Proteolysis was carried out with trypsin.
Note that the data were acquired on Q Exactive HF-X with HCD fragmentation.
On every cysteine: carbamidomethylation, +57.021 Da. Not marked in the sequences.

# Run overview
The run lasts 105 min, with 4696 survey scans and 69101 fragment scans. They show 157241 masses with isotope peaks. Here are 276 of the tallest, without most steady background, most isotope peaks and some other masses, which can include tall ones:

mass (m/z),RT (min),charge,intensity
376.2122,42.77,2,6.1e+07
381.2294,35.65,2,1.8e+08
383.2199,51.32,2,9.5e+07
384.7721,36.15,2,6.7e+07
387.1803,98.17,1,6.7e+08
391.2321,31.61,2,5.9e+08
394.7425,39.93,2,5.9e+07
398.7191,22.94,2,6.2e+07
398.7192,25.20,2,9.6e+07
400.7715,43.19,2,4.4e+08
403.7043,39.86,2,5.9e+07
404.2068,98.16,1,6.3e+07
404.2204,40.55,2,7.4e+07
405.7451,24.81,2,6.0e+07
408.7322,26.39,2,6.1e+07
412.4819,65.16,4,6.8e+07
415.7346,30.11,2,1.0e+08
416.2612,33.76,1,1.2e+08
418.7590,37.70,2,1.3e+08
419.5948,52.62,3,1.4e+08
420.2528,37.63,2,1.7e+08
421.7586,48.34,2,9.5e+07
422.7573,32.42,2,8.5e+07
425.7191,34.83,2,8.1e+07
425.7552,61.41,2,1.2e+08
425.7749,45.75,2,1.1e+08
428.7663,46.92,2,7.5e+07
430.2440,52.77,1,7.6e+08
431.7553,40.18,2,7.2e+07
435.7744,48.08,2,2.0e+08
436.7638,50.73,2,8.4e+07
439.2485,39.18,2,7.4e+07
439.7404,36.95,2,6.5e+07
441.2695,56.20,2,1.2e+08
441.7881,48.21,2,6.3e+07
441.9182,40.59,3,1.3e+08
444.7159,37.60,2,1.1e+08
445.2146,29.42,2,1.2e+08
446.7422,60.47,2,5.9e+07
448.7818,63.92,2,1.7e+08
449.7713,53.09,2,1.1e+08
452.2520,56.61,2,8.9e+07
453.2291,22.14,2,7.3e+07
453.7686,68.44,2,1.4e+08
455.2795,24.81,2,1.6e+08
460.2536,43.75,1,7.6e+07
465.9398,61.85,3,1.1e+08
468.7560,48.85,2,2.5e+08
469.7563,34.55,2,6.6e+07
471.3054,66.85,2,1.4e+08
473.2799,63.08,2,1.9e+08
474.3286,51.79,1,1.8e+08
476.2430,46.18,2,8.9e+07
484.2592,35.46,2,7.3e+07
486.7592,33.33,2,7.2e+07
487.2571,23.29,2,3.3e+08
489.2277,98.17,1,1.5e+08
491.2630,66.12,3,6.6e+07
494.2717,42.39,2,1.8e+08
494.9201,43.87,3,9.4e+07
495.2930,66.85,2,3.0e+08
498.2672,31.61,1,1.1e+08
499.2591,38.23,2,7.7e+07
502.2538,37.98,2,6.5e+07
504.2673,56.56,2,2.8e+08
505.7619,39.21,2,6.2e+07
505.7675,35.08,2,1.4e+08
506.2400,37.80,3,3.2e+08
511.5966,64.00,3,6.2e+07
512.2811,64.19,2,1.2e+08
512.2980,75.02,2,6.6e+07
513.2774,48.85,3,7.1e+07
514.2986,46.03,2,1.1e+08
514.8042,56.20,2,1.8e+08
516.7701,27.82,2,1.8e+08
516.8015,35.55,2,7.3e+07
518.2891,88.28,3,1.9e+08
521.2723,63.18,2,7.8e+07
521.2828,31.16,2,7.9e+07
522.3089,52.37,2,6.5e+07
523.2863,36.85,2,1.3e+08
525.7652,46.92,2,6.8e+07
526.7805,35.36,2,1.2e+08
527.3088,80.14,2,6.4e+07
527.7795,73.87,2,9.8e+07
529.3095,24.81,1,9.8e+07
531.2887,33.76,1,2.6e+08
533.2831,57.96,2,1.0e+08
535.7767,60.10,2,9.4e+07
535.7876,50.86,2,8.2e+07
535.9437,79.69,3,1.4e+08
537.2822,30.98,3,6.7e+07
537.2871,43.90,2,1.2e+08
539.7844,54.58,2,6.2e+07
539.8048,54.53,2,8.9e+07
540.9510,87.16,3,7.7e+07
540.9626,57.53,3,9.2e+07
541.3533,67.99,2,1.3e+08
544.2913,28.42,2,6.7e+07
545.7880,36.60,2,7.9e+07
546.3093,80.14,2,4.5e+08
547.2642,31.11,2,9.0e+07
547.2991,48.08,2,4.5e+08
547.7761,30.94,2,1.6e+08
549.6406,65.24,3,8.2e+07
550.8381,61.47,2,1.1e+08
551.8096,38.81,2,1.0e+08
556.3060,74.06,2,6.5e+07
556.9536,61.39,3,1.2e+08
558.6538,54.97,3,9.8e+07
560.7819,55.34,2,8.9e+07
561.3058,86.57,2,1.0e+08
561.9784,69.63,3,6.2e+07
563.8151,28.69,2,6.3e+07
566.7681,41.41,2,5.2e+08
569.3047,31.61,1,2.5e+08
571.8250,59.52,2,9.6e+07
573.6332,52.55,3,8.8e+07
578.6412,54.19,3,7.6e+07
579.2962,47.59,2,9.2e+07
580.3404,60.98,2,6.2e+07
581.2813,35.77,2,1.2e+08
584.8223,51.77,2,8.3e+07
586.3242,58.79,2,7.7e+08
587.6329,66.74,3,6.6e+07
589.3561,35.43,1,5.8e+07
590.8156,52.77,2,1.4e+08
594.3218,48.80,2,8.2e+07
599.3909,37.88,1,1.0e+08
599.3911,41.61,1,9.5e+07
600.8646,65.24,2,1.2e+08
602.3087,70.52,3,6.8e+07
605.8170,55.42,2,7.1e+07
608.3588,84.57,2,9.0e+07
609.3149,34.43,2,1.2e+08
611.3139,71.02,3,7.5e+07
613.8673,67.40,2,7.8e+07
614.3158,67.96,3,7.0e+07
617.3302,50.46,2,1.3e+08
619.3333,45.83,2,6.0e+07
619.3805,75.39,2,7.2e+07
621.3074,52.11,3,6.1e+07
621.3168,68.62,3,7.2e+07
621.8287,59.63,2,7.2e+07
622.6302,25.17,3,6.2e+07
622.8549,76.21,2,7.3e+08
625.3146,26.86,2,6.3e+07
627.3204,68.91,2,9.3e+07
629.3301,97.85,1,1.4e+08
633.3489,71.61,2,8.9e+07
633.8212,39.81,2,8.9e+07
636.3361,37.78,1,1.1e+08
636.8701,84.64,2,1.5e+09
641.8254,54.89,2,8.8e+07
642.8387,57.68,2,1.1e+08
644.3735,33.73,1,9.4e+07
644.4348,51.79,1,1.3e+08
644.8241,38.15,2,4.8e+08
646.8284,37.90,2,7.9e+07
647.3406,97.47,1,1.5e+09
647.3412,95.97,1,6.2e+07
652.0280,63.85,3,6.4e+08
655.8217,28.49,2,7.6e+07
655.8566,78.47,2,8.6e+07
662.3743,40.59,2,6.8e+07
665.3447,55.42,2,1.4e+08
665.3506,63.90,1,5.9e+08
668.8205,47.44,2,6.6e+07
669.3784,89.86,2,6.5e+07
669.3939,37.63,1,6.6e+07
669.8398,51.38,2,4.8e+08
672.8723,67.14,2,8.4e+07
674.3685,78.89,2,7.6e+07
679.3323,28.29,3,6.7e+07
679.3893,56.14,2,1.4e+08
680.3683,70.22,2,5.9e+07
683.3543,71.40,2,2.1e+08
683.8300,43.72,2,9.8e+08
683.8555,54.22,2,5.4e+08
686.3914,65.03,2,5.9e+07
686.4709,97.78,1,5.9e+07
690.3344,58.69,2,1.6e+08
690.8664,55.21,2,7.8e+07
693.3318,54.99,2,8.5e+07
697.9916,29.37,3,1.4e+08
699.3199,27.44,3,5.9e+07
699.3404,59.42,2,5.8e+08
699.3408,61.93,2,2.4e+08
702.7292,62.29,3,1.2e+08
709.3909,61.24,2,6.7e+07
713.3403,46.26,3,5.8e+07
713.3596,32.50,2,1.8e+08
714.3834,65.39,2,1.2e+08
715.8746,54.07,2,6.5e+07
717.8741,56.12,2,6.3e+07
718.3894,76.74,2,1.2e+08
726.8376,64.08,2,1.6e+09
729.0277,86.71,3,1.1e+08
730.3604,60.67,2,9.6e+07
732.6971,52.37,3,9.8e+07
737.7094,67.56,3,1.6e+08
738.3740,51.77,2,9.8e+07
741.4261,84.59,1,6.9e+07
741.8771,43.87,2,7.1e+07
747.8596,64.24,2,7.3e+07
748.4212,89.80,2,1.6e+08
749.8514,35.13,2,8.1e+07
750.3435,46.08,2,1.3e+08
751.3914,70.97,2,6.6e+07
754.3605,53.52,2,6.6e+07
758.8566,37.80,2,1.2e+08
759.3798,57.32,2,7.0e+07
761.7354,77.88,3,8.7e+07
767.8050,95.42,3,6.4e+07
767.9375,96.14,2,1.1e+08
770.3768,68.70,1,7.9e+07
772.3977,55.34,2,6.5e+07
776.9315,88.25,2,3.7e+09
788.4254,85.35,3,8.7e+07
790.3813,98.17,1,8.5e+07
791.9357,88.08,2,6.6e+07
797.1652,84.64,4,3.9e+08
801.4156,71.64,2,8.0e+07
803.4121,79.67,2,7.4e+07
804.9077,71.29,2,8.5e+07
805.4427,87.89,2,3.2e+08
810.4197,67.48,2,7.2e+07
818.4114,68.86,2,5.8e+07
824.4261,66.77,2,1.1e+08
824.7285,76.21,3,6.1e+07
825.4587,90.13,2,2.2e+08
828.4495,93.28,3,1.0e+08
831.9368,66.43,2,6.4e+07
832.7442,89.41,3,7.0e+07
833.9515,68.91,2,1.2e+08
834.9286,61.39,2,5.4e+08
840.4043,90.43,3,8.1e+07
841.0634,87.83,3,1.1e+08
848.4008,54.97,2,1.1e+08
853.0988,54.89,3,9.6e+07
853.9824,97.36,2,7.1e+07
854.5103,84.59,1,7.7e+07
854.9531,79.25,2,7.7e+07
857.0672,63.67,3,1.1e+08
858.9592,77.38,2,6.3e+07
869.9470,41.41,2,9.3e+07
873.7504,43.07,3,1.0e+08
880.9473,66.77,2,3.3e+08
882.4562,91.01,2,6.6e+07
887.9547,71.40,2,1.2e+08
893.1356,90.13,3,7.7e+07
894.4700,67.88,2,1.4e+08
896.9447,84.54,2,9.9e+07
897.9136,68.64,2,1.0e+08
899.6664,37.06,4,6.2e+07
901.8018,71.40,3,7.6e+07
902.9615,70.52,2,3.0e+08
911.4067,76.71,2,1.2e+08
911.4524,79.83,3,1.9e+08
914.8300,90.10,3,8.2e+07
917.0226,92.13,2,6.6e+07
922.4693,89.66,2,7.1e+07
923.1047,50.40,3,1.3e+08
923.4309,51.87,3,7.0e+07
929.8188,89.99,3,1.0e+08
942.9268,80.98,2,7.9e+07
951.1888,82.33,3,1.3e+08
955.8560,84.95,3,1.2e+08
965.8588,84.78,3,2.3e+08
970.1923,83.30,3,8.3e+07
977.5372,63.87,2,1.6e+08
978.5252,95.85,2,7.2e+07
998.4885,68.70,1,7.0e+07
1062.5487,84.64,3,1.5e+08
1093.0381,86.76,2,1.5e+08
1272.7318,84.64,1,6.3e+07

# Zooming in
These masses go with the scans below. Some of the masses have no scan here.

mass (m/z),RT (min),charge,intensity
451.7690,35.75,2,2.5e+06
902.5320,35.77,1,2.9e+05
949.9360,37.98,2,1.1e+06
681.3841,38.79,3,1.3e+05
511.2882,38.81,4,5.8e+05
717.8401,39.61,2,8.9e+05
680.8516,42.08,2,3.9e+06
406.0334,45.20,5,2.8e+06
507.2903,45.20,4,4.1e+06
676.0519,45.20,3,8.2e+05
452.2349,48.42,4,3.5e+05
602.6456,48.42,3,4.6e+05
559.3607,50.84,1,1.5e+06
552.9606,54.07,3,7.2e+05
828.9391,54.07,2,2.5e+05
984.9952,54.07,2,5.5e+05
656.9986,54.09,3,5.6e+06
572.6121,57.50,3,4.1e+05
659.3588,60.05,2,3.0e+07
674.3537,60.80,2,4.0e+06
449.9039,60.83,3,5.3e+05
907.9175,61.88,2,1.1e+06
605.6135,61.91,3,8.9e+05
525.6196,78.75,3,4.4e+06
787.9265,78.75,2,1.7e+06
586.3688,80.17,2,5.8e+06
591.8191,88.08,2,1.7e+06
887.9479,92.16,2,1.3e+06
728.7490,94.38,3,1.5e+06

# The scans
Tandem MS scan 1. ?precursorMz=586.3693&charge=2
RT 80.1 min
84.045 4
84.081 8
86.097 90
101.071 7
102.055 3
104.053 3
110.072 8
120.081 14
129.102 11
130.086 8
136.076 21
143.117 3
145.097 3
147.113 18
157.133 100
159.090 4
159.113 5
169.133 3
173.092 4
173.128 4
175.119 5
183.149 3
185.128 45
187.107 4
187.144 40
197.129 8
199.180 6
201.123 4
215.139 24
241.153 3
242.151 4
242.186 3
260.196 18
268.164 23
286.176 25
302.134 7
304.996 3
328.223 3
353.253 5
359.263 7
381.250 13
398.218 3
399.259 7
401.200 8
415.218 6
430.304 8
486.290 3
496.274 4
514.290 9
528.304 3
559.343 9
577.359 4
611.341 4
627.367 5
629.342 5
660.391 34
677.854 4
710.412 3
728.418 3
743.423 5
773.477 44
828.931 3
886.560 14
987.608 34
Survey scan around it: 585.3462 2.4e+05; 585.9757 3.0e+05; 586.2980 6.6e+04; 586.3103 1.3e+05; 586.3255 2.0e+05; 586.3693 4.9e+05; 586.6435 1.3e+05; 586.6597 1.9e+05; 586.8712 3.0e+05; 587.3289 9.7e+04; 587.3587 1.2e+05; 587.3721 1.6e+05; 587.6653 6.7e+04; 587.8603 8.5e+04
Possible identities: {"AITLLTEAVLK": "very strong, 99%"}
Labelled peaks:
m/z 84.05: imm. E-H2O
m/z 84.08: imm. K-NH3
m/z 86.10: imm. L/I
m/z 102.06: imm. E
m/z 129.10: y(1)-H2O
m/z 130.09: y(1)-NH3
m/z 147.11: y(1)
m/z 157.13: a(2)
m/z 185.13: b(2)
m/z 187.14: int IT-CO
m/z 197.13: int IT-H2O
m/z 215.14: int IT
m/z 242.19: y(2)-H2O
m/z 260.20: y(2)
m/z 268.16: b(3)-H2O
m/z 286.18: b(3)
m/z 302.13: int TEA
m/z 328.22: int ITL
m/z 359.26: y(3)
m/z 381.25: b(4)-H2O
m/z 399.26: b(4)
m/z 401.20: int TEAV
m/z 415.22: int LTEA
m/z 430.30: y(4)
m/z 559.34: y(5)
m/z 577.36: p-H2O²⁺
m/z 660.39: y(6)
m/z 773.48: y(7)
m/z 886.56: y(8)
m/z 987.61: y(9)

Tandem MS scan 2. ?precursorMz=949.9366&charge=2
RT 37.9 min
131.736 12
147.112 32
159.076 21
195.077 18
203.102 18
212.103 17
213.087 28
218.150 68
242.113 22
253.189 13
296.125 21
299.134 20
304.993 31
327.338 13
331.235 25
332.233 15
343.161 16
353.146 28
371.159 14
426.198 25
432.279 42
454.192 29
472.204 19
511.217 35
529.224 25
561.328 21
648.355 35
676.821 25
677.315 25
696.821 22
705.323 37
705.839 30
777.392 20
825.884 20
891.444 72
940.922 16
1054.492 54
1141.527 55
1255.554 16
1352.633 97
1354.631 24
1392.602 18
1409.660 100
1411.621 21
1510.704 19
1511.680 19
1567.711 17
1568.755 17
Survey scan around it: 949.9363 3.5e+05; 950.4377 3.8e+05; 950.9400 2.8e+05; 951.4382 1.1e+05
Possible identities: {"ETTGTGPNSYNESETIAK": "very strong, 99%"}
Labelled peaks:
m/z 147.11: y(1)
m/z 159.08: int TG
m/z 203.10: a(2)
m/z 212.10: int PN
m/z 213.09: b(2)-H2O
m/z 218.15: y(2)
m/z 299.13: int PNS
m/z 331.24: y(3)
m/z 371.16: b(4)-H2O
m/z 432.28: y(4)
m/z 472.20: b(5)-H2O
m/z 529.22: b(6)-H2O
m/z 561.33: y(5)
m/z 648.36: y(6)
m/z 676.82: y(12)²⁺
m/z 696.82: y(13)-NH3²⁺
m/z 705.32: y(13)²⁺
m/z 777.39: y(7)
m/z 825.88: y(16)-H2O²⁺
m/z 891.44: y(8)
m/z 940.92: p-H2O²⁺
m/z 1054.49: y(9)
m/z 1141.53: y(10)
m/z 1352.63: y(12)
m/z 1392.60: y(13)-NH3
m/z 1409.66: y(13)
m/z 1510.70: y(14)
m/z 1567.71: y(15)

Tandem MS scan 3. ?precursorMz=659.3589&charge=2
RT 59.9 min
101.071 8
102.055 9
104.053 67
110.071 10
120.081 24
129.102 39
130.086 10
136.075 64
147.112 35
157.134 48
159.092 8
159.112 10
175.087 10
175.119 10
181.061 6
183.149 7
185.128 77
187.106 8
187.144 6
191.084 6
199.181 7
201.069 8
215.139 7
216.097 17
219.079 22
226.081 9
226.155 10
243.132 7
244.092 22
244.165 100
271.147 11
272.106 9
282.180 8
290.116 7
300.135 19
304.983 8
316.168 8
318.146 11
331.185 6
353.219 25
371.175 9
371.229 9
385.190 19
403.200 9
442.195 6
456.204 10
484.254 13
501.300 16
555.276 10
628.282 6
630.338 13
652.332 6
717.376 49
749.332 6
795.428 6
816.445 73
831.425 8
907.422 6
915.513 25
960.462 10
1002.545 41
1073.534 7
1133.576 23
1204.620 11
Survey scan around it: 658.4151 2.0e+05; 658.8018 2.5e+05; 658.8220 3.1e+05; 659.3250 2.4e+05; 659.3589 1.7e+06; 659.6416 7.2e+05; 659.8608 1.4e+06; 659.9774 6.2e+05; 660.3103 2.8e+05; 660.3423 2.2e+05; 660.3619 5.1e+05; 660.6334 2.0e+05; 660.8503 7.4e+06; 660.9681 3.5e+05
Possible identities: unidentified

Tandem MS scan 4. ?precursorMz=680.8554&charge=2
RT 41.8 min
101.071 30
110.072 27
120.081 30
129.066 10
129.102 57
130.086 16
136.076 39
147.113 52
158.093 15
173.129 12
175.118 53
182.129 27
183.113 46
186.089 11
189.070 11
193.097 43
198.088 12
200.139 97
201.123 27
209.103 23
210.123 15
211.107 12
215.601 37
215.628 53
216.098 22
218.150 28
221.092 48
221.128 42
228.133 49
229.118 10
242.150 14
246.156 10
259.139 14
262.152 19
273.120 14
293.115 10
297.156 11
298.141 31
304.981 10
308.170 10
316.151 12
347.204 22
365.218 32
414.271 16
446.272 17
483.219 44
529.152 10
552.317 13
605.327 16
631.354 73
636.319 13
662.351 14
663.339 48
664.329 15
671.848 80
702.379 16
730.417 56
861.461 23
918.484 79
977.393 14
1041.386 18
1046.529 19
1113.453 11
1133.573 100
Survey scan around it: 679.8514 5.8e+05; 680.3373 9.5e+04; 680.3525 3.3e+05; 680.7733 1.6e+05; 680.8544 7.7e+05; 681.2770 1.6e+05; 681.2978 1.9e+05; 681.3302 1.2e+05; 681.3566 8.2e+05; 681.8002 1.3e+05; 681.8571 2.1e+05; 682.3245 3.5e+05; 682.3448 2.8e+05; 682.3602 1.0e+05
Possible identities: unidentified

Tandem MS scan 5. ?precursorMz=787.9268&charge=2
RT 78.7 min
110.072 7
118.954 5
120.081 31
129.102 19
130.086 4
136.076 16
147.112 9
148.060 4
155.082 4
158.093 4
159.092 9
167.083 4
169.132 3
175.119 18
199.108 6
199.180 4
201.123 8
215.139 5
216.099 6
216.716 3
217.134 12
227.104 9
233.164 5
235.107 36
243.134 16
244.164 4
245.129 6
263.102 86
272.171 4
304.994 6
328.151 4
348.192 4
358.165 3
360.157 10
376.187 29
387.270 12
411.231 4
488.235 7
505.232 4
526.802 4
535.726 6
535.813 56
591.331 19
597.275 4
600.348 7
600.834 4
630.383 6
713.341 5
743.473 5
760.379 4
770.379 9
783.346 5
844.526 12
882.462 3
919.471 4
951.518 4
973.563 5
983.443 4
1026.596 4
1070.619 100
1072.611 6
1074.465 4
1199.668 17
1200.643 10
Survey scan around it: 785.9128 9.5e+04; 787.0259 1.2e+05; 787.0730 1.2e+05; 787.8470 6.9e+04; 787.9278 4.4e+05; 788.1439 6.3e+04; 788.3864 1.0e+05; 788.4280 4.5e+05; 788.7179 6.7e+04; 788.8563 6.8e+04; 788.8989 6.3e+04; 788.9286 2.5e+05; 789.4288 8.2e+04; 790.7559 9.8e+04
Possible identities: {"DFLEPETIKDLVR": "very strong, 99%"}
Labelled peaks:
m/z 120.08: imm. F
m/z 158.09: y(1)-NH3
m/z 175.12: y(1)
m/z 199.11: int EP-CO
m/z 215.14: int TI
m/z 227.10: int EP
m/z 235.11: a(2)
m/z 243.13: int LE
m/z 263.10: b(2)
m/z 328.15: int PET
m/z 348.19: a(3)
m/z 376.19: b(3)
m/z 387.27: y(3)
m/z 505.23: b(4)
m/z 526.80: y(9)-H2O²⁺
m/z 535.81: y(9)²⁺
m/z 591.33: y(10)-H2O²⁺
m/z 630.38: y(5)
m/z 743.47: y(6)
m/z 844.53: y(7)
m/z 973.56: y(8)
m/z 1070.62: y(9)
m/z 1199.67: y(10)

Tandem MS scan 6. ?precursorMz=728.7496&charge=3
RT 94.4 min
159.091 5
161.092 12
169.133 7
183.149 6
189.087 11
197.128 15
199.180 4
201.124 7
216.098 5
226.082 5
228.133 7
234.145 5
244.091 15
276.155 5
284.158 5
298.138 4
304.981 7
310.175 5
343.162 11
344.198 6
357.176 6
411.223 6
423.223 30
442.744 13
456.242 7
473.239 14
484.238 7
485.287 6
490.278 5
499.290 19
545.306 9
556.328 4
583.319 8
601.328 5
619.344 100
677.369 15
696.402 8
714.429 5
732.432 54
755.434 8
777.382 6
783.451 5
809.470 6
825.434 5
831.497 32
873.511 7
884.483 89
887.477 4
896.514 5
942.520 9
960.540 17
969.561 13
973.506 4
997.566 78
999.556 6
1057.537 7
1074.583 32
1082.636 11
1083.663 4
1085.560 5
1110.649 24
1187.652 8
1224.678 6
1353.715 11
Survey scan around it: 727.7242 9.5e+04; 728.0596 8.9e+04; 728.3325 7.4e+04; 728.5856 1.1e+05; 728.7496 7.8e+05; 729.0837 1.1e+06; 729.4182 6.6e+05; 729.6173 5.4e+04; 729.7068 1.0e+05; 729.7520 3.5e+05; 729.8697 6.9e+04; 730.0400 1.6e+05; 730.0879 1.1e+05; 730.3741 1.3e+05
Possible identities: {"TSLSRPIEILNEVLPVFEK": "very strong, 99%"}
Labelled peaks:
m/z 161.09: a(2)
m/z 169.13: int PV-CO
m/z 189.09: b(2)
m/z 197.13: int PV
m/z 201.12: int SL
m/z 216.10: int NE-CO
m/z 226.08: int NE-H2O
m/z 228.13: int LN
m/z 244.09: int NE
m/z 276.16: y(2)
m/z 284.16: b(3)-H2O
m/z 310.18: y(5)²⁺
m/z 343.16: int NEV
m/z 344.20: int PVF
m/z 357.18: int LNE
m/z 423.22: y(3)
m/z 442.74: b(8)²⁺
m/z 456.24: int LNEV
m/z 473.24: int PVFE
m/z 490.28: b(9)-H2O²⁺
m/z 499.29: b(9)²⁺
m/z 545.31: b(5)
m/z 601.33: y(5)-H2O
m/z 619.34: y(5)
m/z 677.37: b(12)²⁺
m/z 732.43: y(6)
m/z 755.43: b(7)
m/z 783.45: b(14)²⁺
m/z 831.50: y(7)
m/z 884.48: b(8)
m/z 942.52: y(8)-H2O
m/z 960.54: y(8)
m/z 997.57: b(9)
m/z 1074.58: y(9)
m/z 1110.65: b(10)

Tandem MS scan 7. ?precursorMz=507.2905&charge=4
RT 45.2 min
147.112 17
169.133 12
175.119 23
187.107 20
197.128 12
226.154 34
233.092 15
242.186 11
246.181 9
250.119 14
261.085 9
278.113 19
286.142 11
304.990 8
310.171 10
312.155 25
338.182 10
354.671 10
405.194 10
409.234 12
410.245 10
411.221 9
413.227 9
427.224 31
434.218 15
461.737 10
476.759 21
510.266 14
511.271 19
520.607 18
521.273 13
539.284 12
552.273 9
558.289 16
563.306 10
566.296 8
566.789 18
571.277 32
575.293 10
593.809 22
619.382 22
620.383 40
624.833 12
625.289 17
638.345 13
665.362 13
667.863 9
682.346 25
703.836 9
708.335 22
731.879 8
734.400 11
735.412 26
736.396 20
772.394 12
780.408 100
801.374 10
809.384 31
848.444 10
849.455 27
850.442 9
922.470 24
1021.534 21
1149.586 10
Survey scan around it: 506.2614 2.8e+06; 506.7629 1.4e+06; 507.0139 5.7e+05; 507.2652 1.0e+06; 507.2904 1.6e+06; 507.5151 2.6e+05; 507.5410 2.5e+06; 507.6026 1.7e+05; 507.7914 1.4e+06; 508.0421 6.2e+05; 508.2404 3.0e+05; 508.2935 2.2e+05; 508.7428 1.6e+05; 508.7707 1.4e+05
Possible identities: {"IKPKPVDVQVITHHMQR": "very strong, 99%"}
Labelled peaks:
m/z 169.13: int PV-CO
m/z 175.12: y(1)
m/z 197.13: int PV
m/z 226.15: int KP
m/z 242.19: b(2)
m/z 286.14: y(4)²⁺
m/z 312.16: int PVD
m/z 354.67: y(5)²⁺
m/z 405.19: y(6)²⁺
m/z 411.22: int PVDV
m/z 434.22: y(3)
m/z 461.74: y(7)²⁺
m/z 511.27: y(8)²⁺
m/z 520.61: y(13)³⁺
m/z 539.28: int PVDVQ
m/z 563.31: y(14)³⁺
m/z 566.30: y(9)-H2O²⁺
m/z 566.79: y(9)-NH3²⁺
m/z 571.28: y(4)
m/z 624.83: y(10)²⁺
m/z 682.35: y(11)²⁺
m/z 708.34: y(5)
m/z 731.88: y(12)²⁺
m/z 780.41: y(13)²⁺
m/z 809.38: y(6)
m/z 922.47: y(7)
m/z 1021.53: y(8)
m/z 1149.59: y(9)

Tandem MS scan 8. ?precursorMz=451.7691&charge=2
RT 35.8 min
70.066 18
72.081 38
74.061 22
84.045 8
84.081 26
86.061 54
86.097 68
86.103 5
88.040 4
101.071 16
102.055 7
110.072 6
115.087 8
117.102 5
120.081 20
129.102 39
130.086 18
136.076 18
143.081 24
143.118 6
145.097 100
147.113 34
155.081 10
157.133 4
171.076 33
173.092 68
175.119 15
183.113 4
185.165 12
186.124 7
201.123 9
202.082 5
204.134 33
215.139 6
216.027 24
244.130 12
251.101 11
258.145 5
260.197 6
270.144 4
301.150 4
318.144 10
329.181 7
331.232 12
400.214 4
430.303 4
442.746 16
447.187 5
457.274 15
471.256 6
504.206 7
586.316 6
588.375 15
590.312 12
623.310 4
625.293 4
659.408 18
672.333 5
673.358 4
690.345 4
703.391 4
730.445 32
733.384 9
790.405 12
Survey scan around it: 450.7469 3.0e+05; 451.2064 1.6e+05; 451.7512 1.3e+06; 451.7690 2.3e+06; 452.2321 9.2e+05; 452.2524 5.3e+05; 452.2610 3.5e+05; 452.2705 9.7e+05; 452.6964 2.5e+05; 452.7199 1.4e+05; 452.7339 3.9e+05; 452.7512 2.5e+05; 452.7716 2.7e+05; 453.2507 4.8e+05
Possible identities: {"TAAASAVALK": "very strong, 99%"}
Labelled peaks:
m/z 72.08: imm. V
m/z 74.06: a(1)
m/z 84.08: imm. K-NH3
m/z 86.10: imm. L/I
m/z 115.09: int AA-CO
m/z 129.10: y(1)-H2O
m/z 130.09: y(1)-NH3
m/z 143.08: int AA
m/z 145.10: a(2)
m/z 147.11: y(1)
m/z 155.08: b(2)-H2O
m/z 173.09: b(2)
m/z 244.13: b(3)
m/z 258.15: int SAV
m/z 260.20: y(2)
m/z 301.15: int AAAS
m/z 329.18: int ASAV
m/z 331.23: y(3)
m/z 430.30: y(4)
m/z 588.38: y(6)
m/z 659.41: y(7)
m/z 730.45: y(8)

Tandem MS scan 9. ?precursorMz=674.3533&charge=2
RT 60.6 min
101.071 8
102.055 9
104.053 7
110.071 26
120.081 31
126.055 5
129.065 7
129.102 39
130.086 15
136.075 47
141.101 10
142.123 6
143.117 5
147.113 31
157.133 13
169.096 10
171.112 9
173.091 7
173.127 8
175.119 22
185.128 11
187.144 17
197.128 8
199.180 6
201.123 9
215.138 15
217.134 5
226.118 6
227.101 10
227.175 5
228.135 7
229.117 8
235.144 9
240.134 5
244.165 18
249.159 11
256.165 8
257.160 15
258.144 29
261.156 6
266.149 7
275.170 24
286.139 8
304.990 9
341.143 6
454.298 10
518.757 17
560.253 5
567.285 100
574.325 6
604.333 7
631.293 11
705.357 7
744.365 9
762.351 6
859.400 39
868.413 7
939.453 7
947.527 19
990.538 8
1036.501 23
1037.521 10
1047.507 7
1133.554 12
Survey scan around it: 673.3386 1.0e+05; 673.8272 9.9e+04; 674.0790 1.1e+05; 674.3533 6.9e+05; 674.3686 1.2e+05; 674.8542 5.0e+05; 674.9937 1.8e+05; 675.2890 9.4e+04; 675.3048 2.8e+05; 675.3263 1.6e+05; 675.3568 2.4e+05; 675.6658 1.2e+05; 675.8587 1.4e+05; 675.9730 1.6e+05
Possible identities: {"ITPPAYMALDQK": "very strong, 99%"}
Labelled peaks:
m/z 101.07: imm. Q
m/z 104.05: imm. M
m/z 129.10: y(1)-H2O
m/z 130.09: y(1)-NH3
m/z 136.08: imm. Y
m/z 141.10: int PA-CO
m/z 147.11: y(1)
m/z 157.13: int AL-CO
m/z 169.10: int PA
m/z 185.13: int AL
m/z 187.14: a(2)
m/z 197.13: b(2)-H2O
m/z 201.12: int LD-CO
m/z 215.14: b(2)
m/z 229.12: int LD
m/z 257.16: y(2)-H2O
m/z 258.14: y(2)-NH3
m/z 266.15: int PPA
m/z 275.17: y(2)
m/z 518.76: y(9)²⁺
m/z 560.25: int PPAYM
m/z 567.29: y(10)²⁺
m/z 574.33: y(5)
m/z 705.36: y(6)
m/z 868.41: y(7)
m/z 939.45: y(8)
m/z 1036.50: y(9)
m/z 1133.55: y(10)

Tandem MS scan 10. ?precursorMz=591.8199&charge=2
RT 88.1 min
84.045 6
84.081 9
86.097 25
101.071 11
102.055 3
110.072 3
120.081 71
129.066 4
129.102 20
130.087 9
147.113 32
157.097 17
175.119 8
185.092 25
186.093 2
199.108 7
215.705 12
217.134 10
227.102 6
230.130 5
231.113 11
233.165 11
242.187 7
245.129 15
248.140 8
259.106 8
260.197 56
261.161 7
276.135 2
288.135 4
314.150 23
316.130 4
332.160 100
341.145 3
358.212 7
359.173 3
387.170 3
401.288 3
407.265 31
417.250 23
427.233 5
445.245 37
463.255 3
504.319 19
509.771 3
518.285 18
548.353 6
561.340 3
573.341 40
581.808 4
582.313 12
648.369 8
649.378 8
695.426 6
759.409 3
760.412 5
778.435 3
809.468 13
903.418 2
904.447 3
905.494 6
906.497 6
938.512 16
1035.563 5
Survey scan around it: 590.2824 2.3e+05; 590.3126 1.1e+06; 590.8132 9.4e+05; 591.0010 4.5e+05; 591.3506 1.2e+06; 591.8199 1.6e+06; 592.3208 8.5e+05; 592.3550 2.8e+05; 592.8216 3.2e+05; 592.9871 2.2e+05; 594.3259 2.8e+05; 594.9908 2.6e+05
Possible identities: {"FPENFFLLR": "very strong, 99%"}
Labelled peaks:
m/z 84.05: imm. E-H2O
m/z 86.10: imm. L/I
m/z 102.06: imm. E
m/z 120.08: imm. F
m/z 175.12: y(1)
m/z 217.13: a(2)
m/z 245.13: b(2)
m/z 341.15: int PEN
m/z 401.29: y(3)
m/z 509.77: y(8)-NH3²⁺
m/z 518.29: y(8)²⁺
m/z 548.35: y(4)
m/z 695.43: y(5)
m/z 809.47: y(6)
m/z 938.51: y(7)
m/z 1035.56: y(8)

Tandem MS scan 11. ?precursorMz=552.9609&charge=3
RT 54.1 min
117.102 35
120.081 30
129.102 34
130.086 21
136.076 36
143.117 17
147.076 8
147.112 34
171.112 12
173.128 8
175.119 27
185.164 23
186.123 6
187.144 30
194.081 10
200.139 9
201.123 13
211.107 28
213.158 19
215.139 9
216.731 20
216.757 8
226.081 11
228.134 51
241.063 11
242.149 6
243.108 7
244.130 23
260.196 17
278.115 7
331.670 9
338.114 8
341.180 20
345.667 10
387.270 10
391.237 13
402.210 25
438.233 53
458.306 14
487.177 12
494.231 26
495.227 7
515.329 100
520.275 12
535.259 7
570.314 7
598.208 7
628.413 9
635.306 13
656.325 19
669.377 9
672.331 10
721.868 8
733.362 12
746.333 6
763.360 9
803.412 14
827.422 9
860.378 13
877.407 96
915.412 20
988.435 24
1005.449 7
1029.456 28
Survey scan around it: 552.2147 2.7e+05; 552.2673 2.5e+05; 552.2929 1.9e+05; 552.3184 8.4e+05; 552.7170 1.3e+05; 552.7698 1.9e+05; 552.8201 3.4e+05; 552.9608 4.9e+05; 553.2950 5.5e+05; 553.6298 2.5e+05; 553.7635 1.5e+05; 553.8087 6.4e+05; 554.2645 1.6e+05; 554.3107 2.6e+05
Possible identities: {"TLDRGEAGDNLGALVR": "very strong, 99%"}
Labelled peaks:
m/z 175.12: y(1)
m/z 187.14: a(2)
m/z 215.14: b(2)
m/z 242.15: int LGA
m/z 387.27: y(3)
m/z 458.31: y(4)
m/z 515.33: y(5)
m/z 628.41: y(6)
m/z 672.33: b(6)
m/z 721.87: y(14)²⁺
m/z 733.36: b(15)-NH3²⁺
m/z 915.41: b(9)
m/z 1029.46: b(10)

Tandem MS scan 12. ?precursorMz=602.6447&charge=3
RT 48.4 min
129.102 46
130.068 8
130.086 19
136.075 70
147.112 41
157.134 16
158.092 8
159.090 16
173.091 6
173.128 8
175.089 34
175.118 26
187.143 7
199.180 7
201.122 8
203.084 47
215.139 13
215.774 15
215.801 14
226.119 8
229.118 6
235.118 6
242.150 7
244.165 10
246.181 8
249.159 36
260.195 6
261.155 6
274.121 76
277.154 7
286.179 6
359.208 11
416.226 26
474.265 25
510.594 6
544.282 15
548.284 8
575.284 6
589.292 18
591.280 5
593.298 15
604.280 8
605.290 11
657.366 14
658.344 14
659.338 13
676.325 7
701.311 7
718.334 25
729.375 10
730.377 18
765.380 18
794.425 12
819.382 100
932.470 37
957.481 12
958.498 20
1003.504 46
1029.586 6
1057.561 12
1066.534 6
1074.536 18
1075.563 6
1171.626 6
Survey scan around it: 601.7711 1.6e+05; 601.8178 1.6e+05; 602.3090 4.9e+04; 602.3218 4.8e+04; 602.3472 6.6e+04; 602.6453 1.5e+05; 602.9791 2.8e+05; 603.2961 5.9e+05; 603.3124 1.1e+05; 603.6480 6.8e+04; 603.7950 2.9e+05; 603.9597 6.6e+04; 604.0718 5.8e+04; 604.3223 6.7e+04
Possible identities: {"YLDN[Deamidated]KTIYHIQPSGR": "strong, 90%"}
Labelled peaks:
m/z 136.08: imm. Y
m/z 158.09: y(1)-NH3
m/z 175.12: y(1)
m/z 249.16: a(2)
m/z 277.15: b(2)
m/z 416.23: y(4)
m/z 510.59: y(13)³⁺
m/z 544.28: y(5)
m/z 575.28: b(9)²⁺
m/z 657.37: y(6)
m/z 718.33: b(6)-H2O
m/z 765.38: y(13)²⁺
m/z 794.43: y(7)
m/z 957.48: y(8)
m/z 1171.63: y(10)

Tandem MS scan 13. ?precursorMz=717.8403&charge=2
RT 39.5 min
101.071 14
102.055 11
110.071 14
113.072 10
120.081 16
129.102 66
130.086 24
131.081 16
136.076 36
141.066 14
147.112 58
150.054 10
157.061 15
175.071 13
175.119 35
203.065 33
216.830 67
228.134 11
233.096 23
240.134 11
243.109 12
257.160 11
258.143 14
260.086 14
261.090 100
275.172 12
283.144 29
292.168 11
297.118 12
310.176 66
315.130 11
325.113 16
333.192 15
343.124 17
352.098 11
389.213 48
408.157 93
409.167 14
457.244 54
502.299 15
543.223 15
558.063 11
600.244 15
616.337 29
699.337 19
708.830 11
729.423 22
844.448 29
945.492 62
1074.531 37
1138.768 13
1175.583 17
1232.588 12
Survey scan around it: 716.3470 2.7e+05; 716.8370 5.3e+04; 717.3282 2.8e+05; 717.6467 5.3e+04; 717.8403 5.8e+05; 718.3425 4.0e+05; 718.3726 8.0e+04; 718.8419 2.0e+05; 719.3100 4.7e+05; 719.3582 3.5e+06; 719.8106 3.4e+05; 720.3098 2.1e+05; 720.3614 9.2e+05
Possible identities: {"SDGTETDLNLNQK": "very strong, 99%"}
Labelled peaks:
m/z 101.07: imm. Q
m/z 102.06: imm. E
m/z 129.10: y(1)-H2O
m/z 130.09: y(1)-NH3
m/z 147.11: y(1)
m/z 175.07: a(2)
m/z 203.07: b(2)
m/z 257.16: y(2)-H2O
m/z 258.14: y(2)-NH3
m/z 260.09: b(3)
m/z 275.17: y(2)
m/z 343.12: b(4)-H2O
m/z 389.21: y(3)
m/z 502.30: y(4)
m/z 616.34: y(5)
m/z 708.83: p-H2O²⁺
m/z 729.42: y(6)
m/z 844.45: y(7)
m/z 945.49: y(8)
m/z 1074.53: y(9)
m/z 1175.58: y(10)

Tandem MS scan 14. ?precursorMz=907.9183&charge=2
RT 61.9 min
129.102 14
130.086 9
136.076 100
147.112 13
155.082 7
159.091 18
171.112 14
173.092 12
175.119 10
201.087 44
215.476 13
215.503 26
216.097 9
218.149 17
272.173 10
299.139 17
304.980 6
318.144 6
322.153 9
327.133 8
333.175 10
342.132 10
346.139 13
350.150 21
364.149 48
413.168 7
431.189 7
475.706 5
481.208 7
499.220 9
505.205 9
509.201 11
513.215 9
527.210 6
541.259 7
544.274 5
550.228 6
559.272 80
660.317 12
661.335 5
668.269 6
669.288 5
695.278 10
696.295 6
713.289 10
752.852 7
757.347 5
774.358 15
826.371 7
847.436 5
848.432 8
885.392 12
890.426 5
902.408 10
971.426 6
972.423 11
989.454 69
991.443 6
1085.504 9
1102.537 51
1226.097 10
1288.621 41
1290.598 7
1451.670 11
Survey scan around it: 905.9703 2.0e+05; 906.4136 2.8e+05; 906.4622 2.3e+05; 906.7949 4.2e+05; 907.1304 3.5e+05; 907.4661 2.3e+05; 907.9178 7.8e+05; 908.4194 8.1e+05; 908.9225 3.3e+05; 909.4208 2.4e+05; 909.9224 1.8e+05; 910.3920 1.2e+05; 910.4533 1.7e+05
Possible identities: {"EAYYWLSQNTPEDAK": "very strong, 99%"}
Labelled peaks:
m/z 129.10: y(1)-H2O
m/z 130.09: y(1)-NH3
m/z 136.08: imm. Y
m/z 147.11: y(1)
m/z 159.09: imm. W
m/z 173.09: a(2)
m/z 201.09: b(2)
m/z 216.10: int SQ
m/z 218.15: y(2)
m/z 299.14: int YY-CO
m/z 322.15: int YW-CO
m/z 327.13: int YY
m/z 333.18: y(3)
m/z 346.14: b(3)-H2O
m/z 350.15: int YW
m/z 364.15: b(3)
m/z 413.17: int PEDA
m/z 431.19: int SQNT
m/z 499.22: a(4)
m/z 509.20: b(4)-H2O
m/z 527.21: b(4)
m/z 541.26: y(5)-H2O
m/z 559.27: y(5)
m/z 660.32: y(6)
m/z 695.28: b(5)-H2O
m/z 713.29: b(5)
m/z 774.36: y(7)
m/z 826.37: b(6)
m/z 885.39: y(8)-NH3
m/z 902.41: y(8)
m/z 971.43: y(9)-H2O
m/z 972.42: y(9)-NH3
m/z 989.45: y(9)
m/z 1085.50: y(10)-NH3
m/z 1102.54: y(10)
m/z 1288.62: y(11)
m/z 1451.67: y(12)

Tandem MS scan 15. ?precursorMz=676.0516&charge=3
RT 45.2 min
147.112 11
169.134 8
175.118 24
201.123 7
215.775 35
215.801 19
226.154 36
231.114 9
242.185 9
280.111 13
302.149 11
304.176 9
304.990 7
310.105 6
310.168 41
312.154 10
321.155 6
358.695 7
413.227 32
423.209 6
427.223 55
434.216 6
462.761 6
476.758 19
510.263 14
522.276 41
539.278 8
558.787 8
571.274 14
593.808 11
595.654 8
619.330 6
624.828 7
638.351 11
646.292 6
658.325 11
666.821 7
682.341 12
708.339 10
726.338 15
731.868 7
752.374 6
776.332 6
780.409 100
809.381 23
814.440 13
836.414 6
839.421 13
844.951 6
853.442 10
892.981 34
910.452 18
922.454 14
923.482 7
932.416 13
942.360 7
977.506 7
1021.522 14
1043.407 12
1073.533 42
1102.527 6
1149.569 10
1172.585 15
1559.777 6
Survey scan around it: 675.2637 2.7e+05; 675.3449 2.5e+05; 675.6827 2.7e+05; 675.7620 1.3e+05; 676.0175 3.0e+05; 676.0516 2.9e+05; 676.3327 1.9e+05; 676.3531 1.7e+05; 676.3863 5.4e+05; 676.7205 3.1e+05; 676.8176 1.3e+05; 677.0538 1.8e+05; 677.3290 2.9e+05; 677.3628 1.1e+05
Same neutral mass as scan 7, at another charge and at about the same time. Recurring here: scan 7's y(6), y(7), y(8), y(9), y(10)²⁺, y(11)²⁺, y(12)²⁺ and y(13)²⁺.
Possible identities: {"IKPKPVDVQVITHHMQR": "very strong, 99%"}
Labelled peaks:
m/z 175.12: y(1)
m/z 242.19: b(2)
m/z 312.15: int PVD
m/z 434.22: y(3)
m/z 539.28: int PVDVQ
m/z 571.27: y(4)
m/z 595.65: y(15)³⁺
m/z 624.83: y(10)²⁺
m/z 638.35: y(16)³⁺
m/z 682.34: y(11)²⁺
m/z 708.34: y(5)
m/z 731.87: y(12)²⁺
m/z 780.41: y(13)²⁺
m/z 809.38: y(6)
m/z 892.98: y(15)²⁺
m/z 922.45: y(7)
m/z 1021.52: y(8)
m/z 1149.57: y(9)
m/z 1559.78: y(13)

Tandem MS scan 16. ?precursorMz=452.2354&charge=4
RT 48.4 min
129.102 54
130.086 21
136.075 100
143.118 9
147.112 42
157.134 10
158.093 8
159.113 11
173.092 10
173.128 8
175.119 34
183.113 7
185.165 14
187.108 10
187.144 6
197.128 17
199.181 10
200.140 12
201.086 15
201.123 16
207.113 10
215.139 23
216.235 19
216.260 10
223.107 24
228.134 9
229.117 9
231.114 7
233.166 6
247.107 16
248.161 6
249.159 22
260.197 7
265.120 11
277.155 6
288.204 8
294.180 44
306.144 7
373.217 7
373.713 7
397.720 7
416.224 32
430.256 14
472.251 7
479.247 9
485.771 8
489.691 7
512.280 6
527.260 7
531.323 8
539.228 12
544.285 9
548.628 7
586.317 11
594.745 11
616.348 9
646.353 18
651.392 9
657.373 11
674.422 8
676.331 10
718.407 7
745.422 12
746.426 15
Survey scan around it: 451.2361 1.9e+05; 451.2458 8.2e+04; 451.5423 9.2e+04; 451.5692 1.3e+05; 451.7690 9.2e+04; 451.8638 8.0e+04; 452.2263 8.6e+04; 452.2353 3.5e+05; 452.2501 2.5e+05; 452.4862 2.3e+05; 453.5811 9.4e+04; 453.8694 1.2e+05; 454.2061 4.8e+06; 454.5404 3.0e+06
The same neutral mass as scan 12, at another charge and at about the same time. Recurring here: scan 12's b(2), y(1), y(4), y(5) and y(6).
Possible identities: {"YLDN[Deamidated]KTIYHIQPSGR": "strong, 90%"}
Labelled peaks:
m/z 136.08: imm. Y
m/z 158.09: y(1)-NH3
m/z 175.12: y(1)
m/z 249.16: a(2)
m/z 277.16: b(2)
m/z 397.72: y(7)²⁺
m/z 416.22: y(4)
m/z 472.25: y(12)³⁺
m/z 479.25: y(8)²⁺
m/z 527.26: y(5)-NH3
m/z 544.29: y(5)
m/z 586.32: y(10)²⁺
m/z 657.37: y(6)

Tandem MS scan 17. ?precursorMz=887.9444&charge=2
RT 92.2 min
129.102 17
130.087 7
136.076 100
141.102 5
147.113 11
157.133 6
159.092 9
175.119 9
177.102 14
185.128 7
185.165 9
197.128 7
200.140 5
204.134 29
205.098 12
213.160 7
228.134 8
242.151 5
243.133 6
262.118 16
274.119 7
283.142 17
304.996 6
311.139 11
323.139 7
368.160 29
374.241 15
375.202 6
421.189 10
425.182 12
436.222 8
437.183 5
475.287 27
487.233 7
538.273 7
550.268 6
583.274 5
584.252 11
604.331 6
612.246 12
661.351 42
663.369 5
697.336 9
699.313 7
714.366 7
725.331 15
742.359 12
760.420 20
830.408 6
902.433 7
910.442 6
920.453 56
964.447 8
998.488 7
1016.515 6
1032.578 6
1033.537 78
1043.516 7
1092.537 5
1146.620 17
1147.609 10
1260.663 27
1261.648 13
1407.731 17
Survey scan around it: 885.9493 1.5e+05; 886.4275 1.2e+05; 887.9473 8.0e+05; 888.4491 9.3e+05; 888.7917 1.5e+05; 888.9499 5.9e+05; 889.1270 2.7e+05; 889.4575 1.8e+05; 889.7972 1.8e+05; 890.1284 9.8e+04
Possible identities: {"GFYFNILCVGETGIGK": "very strong, 99%"}
Labelled peaks:
m/z 129.10: y(1)-H2O
m/z 130.09: y(1)-NH3
m/z 136.08: imm. Y
m/z 147.11: y(1)
m/z 177.10: a(2)
m/z 200.14: int NI-CO
m/z 204.13: y(2)
m/z 205.10: b(2)
m/z 228.13: int NI
m/z 262.12: int FN
m/z 283.14: int FY-CO
m/z 311.14: int FY
m/z 368.16: b(3)
m/z 374.24: y(4)
m/z 375.20: int FNI
m/z 425.18: int YFN
m/z 475.29: y(5)
m/z 604.33: y(6)
m/z 612.25: b(5)-NH3
m/z 661.35: y(7)
m/z 714.37: a(6)
m/z 725.33: b(6)-NH3
m/z 742.36: b(6)
m/z 760.42: y(8)
m/z 902.43: y(9)-H2O
m/z 920.45: y(9)
m/z 1016.52: y(10)-NH3
m/z 1033.54: y(10)
m/z 1146.62: y(11)
m/z 1260.66: y(12)
m/z 1407.73: y(13)

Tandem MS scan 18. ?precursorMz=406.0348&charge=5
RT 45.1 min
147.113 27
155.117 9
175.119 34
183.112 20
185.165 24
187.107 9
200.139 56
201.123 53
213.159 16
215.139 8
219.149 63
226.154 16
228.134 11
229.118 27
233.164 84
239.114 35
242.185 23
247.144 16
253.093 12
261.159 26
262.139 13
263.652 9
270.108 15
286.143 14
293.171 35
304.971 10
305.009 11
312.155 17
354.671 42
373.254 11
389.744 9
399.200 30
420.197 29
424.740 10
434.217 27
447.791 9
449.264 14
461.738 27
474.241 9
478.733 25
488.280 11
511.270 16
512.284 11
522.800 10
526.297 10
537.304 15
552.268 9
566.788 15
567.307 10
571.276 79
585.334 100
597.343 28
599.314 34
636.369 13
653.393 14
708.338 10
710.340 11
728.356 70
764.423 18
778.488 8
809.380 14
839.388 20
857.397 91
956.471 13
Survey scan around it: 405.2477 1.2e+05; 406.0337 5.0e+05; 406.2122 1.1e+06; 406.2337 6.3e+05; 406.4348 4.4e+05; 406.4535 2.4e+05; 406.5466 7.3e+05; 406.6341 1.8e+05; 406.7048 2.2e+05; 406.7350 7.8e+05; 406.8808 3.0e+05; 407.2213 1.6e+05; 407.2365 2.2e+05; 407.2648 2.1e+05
The same neutral mass as scan 15, in a different charge state and at about the same time. The peaks in common include scan 15's b(2), y(1), y(3), y(4), y(5) and y(6).
Possible identities: {"IKPKPVDVQVITHHMQR": "very strong, 99%"}
Labelled peaks:
m/z 175.12: y(1)
m/z 242.19: b(2)
m/z 286.14: y(4)²⁺
m/z 312.16: int PVD
m/z 354.67: y(5)²⁺
m/z 389.74: b(7)²⁺
m/z 434.22: y(3)
m/z 461.74: y(7)²⁺
m/z 511.27: y(8)²⁺
m/z 537.30: int PKPVD
m/z 566.79: y(9)-NH3²⁺
m/z 571.28: y(4)
m/z 636.37: int PKPVDV
m/z 708.34: y(5)
m/z 778.49: b(7)
m/z 809.38: y(6)

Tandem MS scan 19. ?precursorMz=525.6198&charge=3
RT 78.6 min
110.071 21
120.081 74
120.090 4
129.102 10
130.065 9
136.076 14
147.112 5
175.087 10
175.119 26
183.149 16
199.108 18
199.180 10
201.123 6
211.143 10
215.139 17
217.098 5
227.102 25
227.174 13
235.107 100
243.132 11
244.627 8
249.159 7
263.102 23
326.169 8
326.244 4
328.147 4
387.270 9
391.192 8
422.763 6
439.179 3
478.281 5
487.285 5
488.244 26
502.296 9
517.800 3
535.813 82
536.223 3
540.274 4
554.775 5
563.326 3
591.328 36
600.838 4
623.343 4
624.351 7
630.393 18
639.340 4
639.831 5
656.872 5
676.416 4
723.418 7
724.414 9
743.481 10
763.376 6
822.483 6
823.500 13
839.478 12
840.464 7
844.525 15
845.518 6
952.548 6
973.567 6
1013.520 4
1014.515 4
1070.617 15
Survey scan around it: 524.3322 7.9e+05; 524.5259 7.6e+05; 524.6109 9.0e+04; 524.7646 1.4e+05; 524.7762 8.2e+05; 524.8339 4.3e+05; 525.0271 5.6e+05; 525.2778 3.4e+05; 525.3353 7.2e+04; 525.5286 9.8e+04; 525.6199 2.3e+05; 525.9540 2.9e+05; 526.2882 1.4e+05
Same neutral mass as scan 5, in a different charge state and at about the same time. Shared peaks include that scan's y(1), y(3), y(5), y(6), y(7), y(8), y(9) and y(9)²⁺.
Possible identities: {"DFLEPETIKDLVR": "very strong, 99%"}
Labelled peaks:
m/z 120.08: imm. F
m/z 175.12: y(1)
m/z 199.11: int EP-CO
m/z 215.14: int TI
m/z 227.10: int EP
m/z 235.11: a(2)
m/z 243.13: int LE
m/z 263.10: b(2)
m/z 328.15: int PET
m/z 387.27: y(3)
m/z 422.76: y(7)²⁺
m/z 478.28: y(8)-H2O²⁺
m/z 487.29: y(8)²⁺
m/z 502.30: y(4)
m/z 535.81: y(9)²⁺
m/z 591.33: y(10)-H2O²⁺
m/z 630.39: y(5)
m/z 656.87: y(11)²⁺
m/z 743.48: y(6)
m/z 844.53: y(7)
m/z 973.57: y(8)
m/z 1070.62: y(9)

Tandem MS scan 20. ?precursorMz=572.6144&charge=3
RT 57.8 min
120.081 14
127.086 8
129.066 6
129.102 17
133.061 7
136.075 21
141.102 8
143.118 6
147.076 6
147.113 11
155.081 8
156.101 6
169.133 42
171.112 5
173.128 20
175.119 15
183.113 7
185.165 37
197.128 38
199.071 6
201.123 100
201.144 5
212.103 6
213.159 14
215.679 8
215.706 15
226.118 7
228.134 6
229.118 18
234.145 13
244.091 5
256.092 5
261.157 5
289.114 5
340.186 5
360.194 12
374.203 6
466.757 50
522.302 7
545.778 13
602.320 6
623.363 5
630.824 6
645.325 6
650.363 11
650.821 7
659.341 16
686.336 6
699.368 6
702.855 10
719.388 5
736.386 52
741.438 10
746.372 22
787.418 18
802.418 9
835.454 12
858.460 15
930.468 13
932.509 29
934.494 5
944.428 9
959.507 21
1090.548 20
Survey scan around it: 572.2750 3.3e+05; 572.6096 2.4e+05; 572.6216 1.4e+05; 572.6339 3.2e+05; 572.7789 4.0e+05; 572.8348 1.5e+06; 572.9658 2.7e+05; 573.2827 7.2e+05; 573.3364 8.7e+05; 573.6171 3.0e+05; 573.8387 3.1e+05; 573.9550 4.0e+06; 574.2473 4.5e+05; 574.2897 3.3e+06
Possible identities: {"SHSGSIGM[Oxidation]GVAVAWQGR": "very weak, 30%"}
Labelled peaks:
m/z 175.12: y(1)
m/z 360.19: y(3)
m/z 545.78: y(10)²⁺
m/z 630.82: y(12)²⁺
m/z 699.37: y(6)-NH3
m/z 702.86: y(14)²⁺
m/z 746.37: y(15)²⁺
m/z 787.42: y(7)
m/z 1090.55: y(10)

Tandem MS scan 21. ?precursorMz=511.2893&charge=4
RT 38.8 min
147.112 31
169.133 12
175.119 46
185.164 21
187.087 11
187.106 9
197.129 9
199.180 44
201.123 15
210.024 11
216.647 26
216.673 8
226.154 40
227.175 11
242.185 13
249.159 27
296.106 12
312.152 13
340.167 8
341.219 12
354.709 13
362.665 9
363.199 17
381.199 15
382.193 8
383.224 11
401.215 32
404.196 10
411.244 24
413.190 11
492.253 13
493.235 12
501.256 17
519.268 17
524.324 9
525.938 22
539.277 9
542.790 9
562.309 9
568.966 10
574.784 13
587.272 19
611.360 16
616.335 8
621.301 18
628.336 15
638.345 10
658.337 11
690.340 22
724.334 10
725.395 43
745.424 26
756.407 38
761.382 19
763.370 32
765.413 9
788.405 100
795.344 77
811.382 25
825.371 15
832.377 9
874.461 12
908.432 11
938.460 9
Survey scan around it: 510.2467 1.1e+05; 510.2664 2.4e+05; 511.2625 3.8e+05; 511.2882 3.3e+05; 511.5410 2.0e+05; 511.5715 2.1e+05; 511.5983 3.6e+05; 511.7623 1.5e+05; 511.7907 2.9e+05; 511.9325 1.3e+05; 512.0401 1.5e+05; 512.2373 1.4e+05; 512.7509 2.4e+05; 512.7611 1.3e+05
Against scan 18, this peptide measures about 15.99 Da heavier. Shared peaks include scan 18's b(2) and y(1). Shifted by that mass, divided by the ion's charge: scan 18's y(4) to 587.27, y(5) to 724.33, y(5)²⁺ to 362.67, y(6) to 825.37, y(8)²⁺ to 519.27.
Possible identities: {"IKPKPVDVQVITHHM[Oxidation]QR": "very strong, 98%"}
Labelled peaks:
m/z 175.12: y(1)
m/z 242.19: b(2)
m/z 312.15: int PVD
m/z 341.22: int QVI
m/z 362.67: y(5)²⁺
m/z 413.19: y(6)²⁺
m/z 519.27: y(8)²⁺
m/z 525.94: y(13)³⁺
m/z 539.28: int PVDVQ
m/z 574.78: y(9)-NH3²⁺
m/z 587.27: y(4)
m/z 638.35: int PVDVQV
m/z 690.34: y(11)²⁺
m/z 724.33: y(5)
m/z 756.41: y(13)-CH4SO²⁺
m/z 761.38: y(6)-CH4SO
m/z 788.41: y(13)²⁺
m/z 825.37: y(6)
m/z 874.46: y(7)-CH4SO
m/z 938.46: y(7)

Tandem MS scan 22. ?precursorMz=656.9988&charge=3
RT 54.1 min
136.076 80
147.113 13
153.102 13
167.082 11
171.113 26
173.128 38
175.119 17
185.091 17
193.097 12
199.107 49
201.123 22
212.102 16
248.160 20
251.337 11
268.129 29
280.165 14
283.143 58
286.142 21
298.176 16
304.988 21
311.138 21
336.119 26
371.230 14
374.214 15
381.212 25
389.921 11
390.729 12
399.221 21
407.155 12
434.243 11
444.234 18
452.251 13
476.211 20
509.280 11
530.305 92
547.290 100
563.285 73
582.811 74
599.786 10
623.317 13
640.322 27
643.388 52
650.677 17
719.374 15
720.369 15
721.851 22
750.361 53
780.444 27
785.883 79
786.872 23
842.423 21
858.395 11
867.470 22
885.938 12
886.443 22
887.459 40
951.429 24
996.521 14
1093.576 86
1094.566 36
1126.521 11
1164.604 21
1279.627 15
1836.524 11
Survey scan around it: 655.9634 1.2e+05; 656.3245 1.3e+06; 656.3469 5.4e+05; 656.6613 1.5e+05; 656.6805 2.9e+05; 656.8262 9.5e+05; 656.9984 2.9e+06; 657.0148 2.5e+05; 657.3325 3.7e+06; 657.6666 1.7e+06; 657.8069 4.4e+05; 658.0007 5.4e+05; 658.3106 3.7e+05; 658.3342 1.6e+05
Possible identities: {"TPSLAGYDAPESHIGVAQR": "very strong, 99%"}
Labelled peaks:
m/z 136.08: imm. Y
m/z 167.08: int PS-H2O
m/z 171.11: a(2)
m/z 173.13: int SL-CO
m/z 175.12: y(1)
m/z 185.09: int PS
m/z 199.11: b(2)
m/z 201.12: int SL
m/z 268.13: b(3)-H2O
m/z 280.17: int PSL-H2O
m/z 286.14: b(3)
m/z 298.18: int PSL
m/z 336.12: int GYD
m/z 371.23: a(4)
m/z 374.21: y(3)
m/z 381.21: b(4)-H2O
m/z 390.73: y(7)²⁺
m/z 399.22: b(4)
m/z 407.16: int AGYD
m/z 434.24: y(8)²⁺
m/z 452.25: b(5)-H2O
m/z 509.28: b(6)-H2O
m/z 530.31: y(5)
m/z 547.29: y(10)²⁺
m/z 582.81: y(11)²⁺
m/z 623.32: y(18)³⁺
m/z 640.32: y(12)²⁺
m/z 643.39: y(6)
m/z 721.85: y(13)²⁺
m/z 750.36: y(14)²⁺
m/z 780.44: y(7)
m/z 785.88: y(15)²⁺
m/z 842.42: y(16)²⁺
m/z 858.40: b(9)-H2O
m/z 867.47: y(8)
m/z 885.94: y(17)²⁺
m/z 886.44: y(17)²⁺+i
m/z 996.52: y(9)
m/z 1093.58: y(10)
m/z 1164.60: y(11)
m/z 1279.63: y(12)

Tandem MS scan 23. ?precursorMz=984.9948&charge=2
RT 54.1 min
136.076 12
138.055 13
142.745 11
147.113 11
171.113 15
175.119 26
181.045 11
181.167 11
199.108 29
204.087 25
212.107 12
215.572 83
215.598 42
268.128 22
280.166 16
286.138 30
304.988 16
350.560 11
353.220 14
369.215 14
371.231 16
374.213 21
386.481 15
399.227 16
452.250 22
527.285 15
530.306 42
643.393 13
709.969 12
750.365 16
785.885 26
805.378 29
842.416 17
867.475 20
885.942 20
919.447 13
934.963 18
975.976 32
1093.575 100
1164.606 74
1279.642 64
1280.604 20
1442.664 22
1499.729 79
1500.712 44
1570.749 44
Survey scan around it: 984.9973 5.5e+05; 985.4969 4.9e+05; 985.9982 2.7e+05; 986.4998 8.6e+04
Same neutral mass as scan 22, at another charge and at about the same time. Shared peaks include that scan's y(8), y(10), y(11), y(12), y(14)²⁺, y(15)²⁺, y(16)²⁺ and y(17)²⁺.
Possible identities: {"TPSLAGYDAPESHIGVAQR": "very strong, 99%"}
Labelled peaks:
m/z 136.08: imm. Y
m/z 171.11: a(2)
m/z 175.12: y(1)
m/z 199.11: b(2)
m/z 268.13: b(3)-H2O
m/z 286.14: b(3)
m/z 369.22: int PSLA
m/z 371.23: a(4)
m/z 374.21: y(3)
m/z 399.23: b(4)
m/z 452.25: b(5)-H2O
m/z 527.29: b(6)
m/z 530.31: y(5)
m/z 643.39: y(6)
m/z 750.37: y(14)²⁺
m/z 785.89: y(15)²⁺
m/z 805.38: b(8)
m/z 842.42: y(16)²⁺
m/z 867.48: y(8)
m/z 885.94: y(17)²⁺
m/z 975.98: p-H2O²⁺
m/z 1093.58: y(10)
m/z 1164.61: y(11)
m/z 1279.64: y(12)
m/z 1499.73: y(14)
m/z 1570.75: y(15)

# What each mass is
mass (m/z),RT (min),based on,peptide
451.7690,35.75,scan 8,TAAASAVALK
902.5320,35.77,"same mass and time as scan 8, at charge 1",TAAASAVALK
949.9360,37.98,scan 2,ETTGTGPNSYNESETIAK
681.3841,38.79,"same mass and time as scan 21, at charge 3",IKPKPVDVQVITHHM[Oxidation]QR
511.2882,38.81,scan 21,IKPKPVDVQVITHHM[Oxidation]QR
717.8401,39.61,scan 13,SDGTETDLNLNQK
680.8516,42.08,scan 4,unlabelled
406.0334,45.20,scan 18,IKPKPVDVQVITHHMQR
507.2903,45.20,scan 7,IKPKPVDVQVITHHMQR
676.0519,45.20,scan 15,IKPKPVDVQVITHHMQR
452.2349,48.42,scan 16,YLDN[Deamidated]KTIYHIQPSGR
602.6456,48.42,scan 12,YLDN[Deamidated]KTIYHIQPSGR
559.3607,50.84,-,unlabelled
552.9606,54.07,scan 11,TLDRGEAGDNLGALVR
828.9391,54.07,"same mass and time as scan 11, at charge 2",TLDRGEAGDNLGALVR
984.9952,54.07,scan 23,TPSLAGYDAPESHIGVAQR
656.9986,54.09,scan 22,TPSLAGYDAPESHIGVAQR
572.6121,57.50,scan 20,SHSGSIGM[Oxidation]GVAVAWQGR (only a guess)
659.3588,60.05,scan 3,unlabelled
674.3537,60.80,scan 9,ITPPAYMALDQK
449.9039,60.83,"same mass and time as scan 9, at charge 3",ITPPAYMALDQK
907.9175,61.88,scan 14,EAYYWLSQNTPEDAK
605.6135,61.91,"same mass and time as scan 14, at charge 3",EAYYWLSQNTPEDAK
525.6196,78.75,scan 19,DFLEPETIKDLVR
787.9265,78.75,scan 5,DFLEPETIKDLVR
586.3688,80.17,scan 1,AITLLTEAVLK
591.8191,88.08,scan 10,FPENFFLLR
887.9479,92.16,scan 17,GFYFNILCVGETGIGK
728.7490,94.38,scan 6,TSLSRPIEILNEVLPVFEK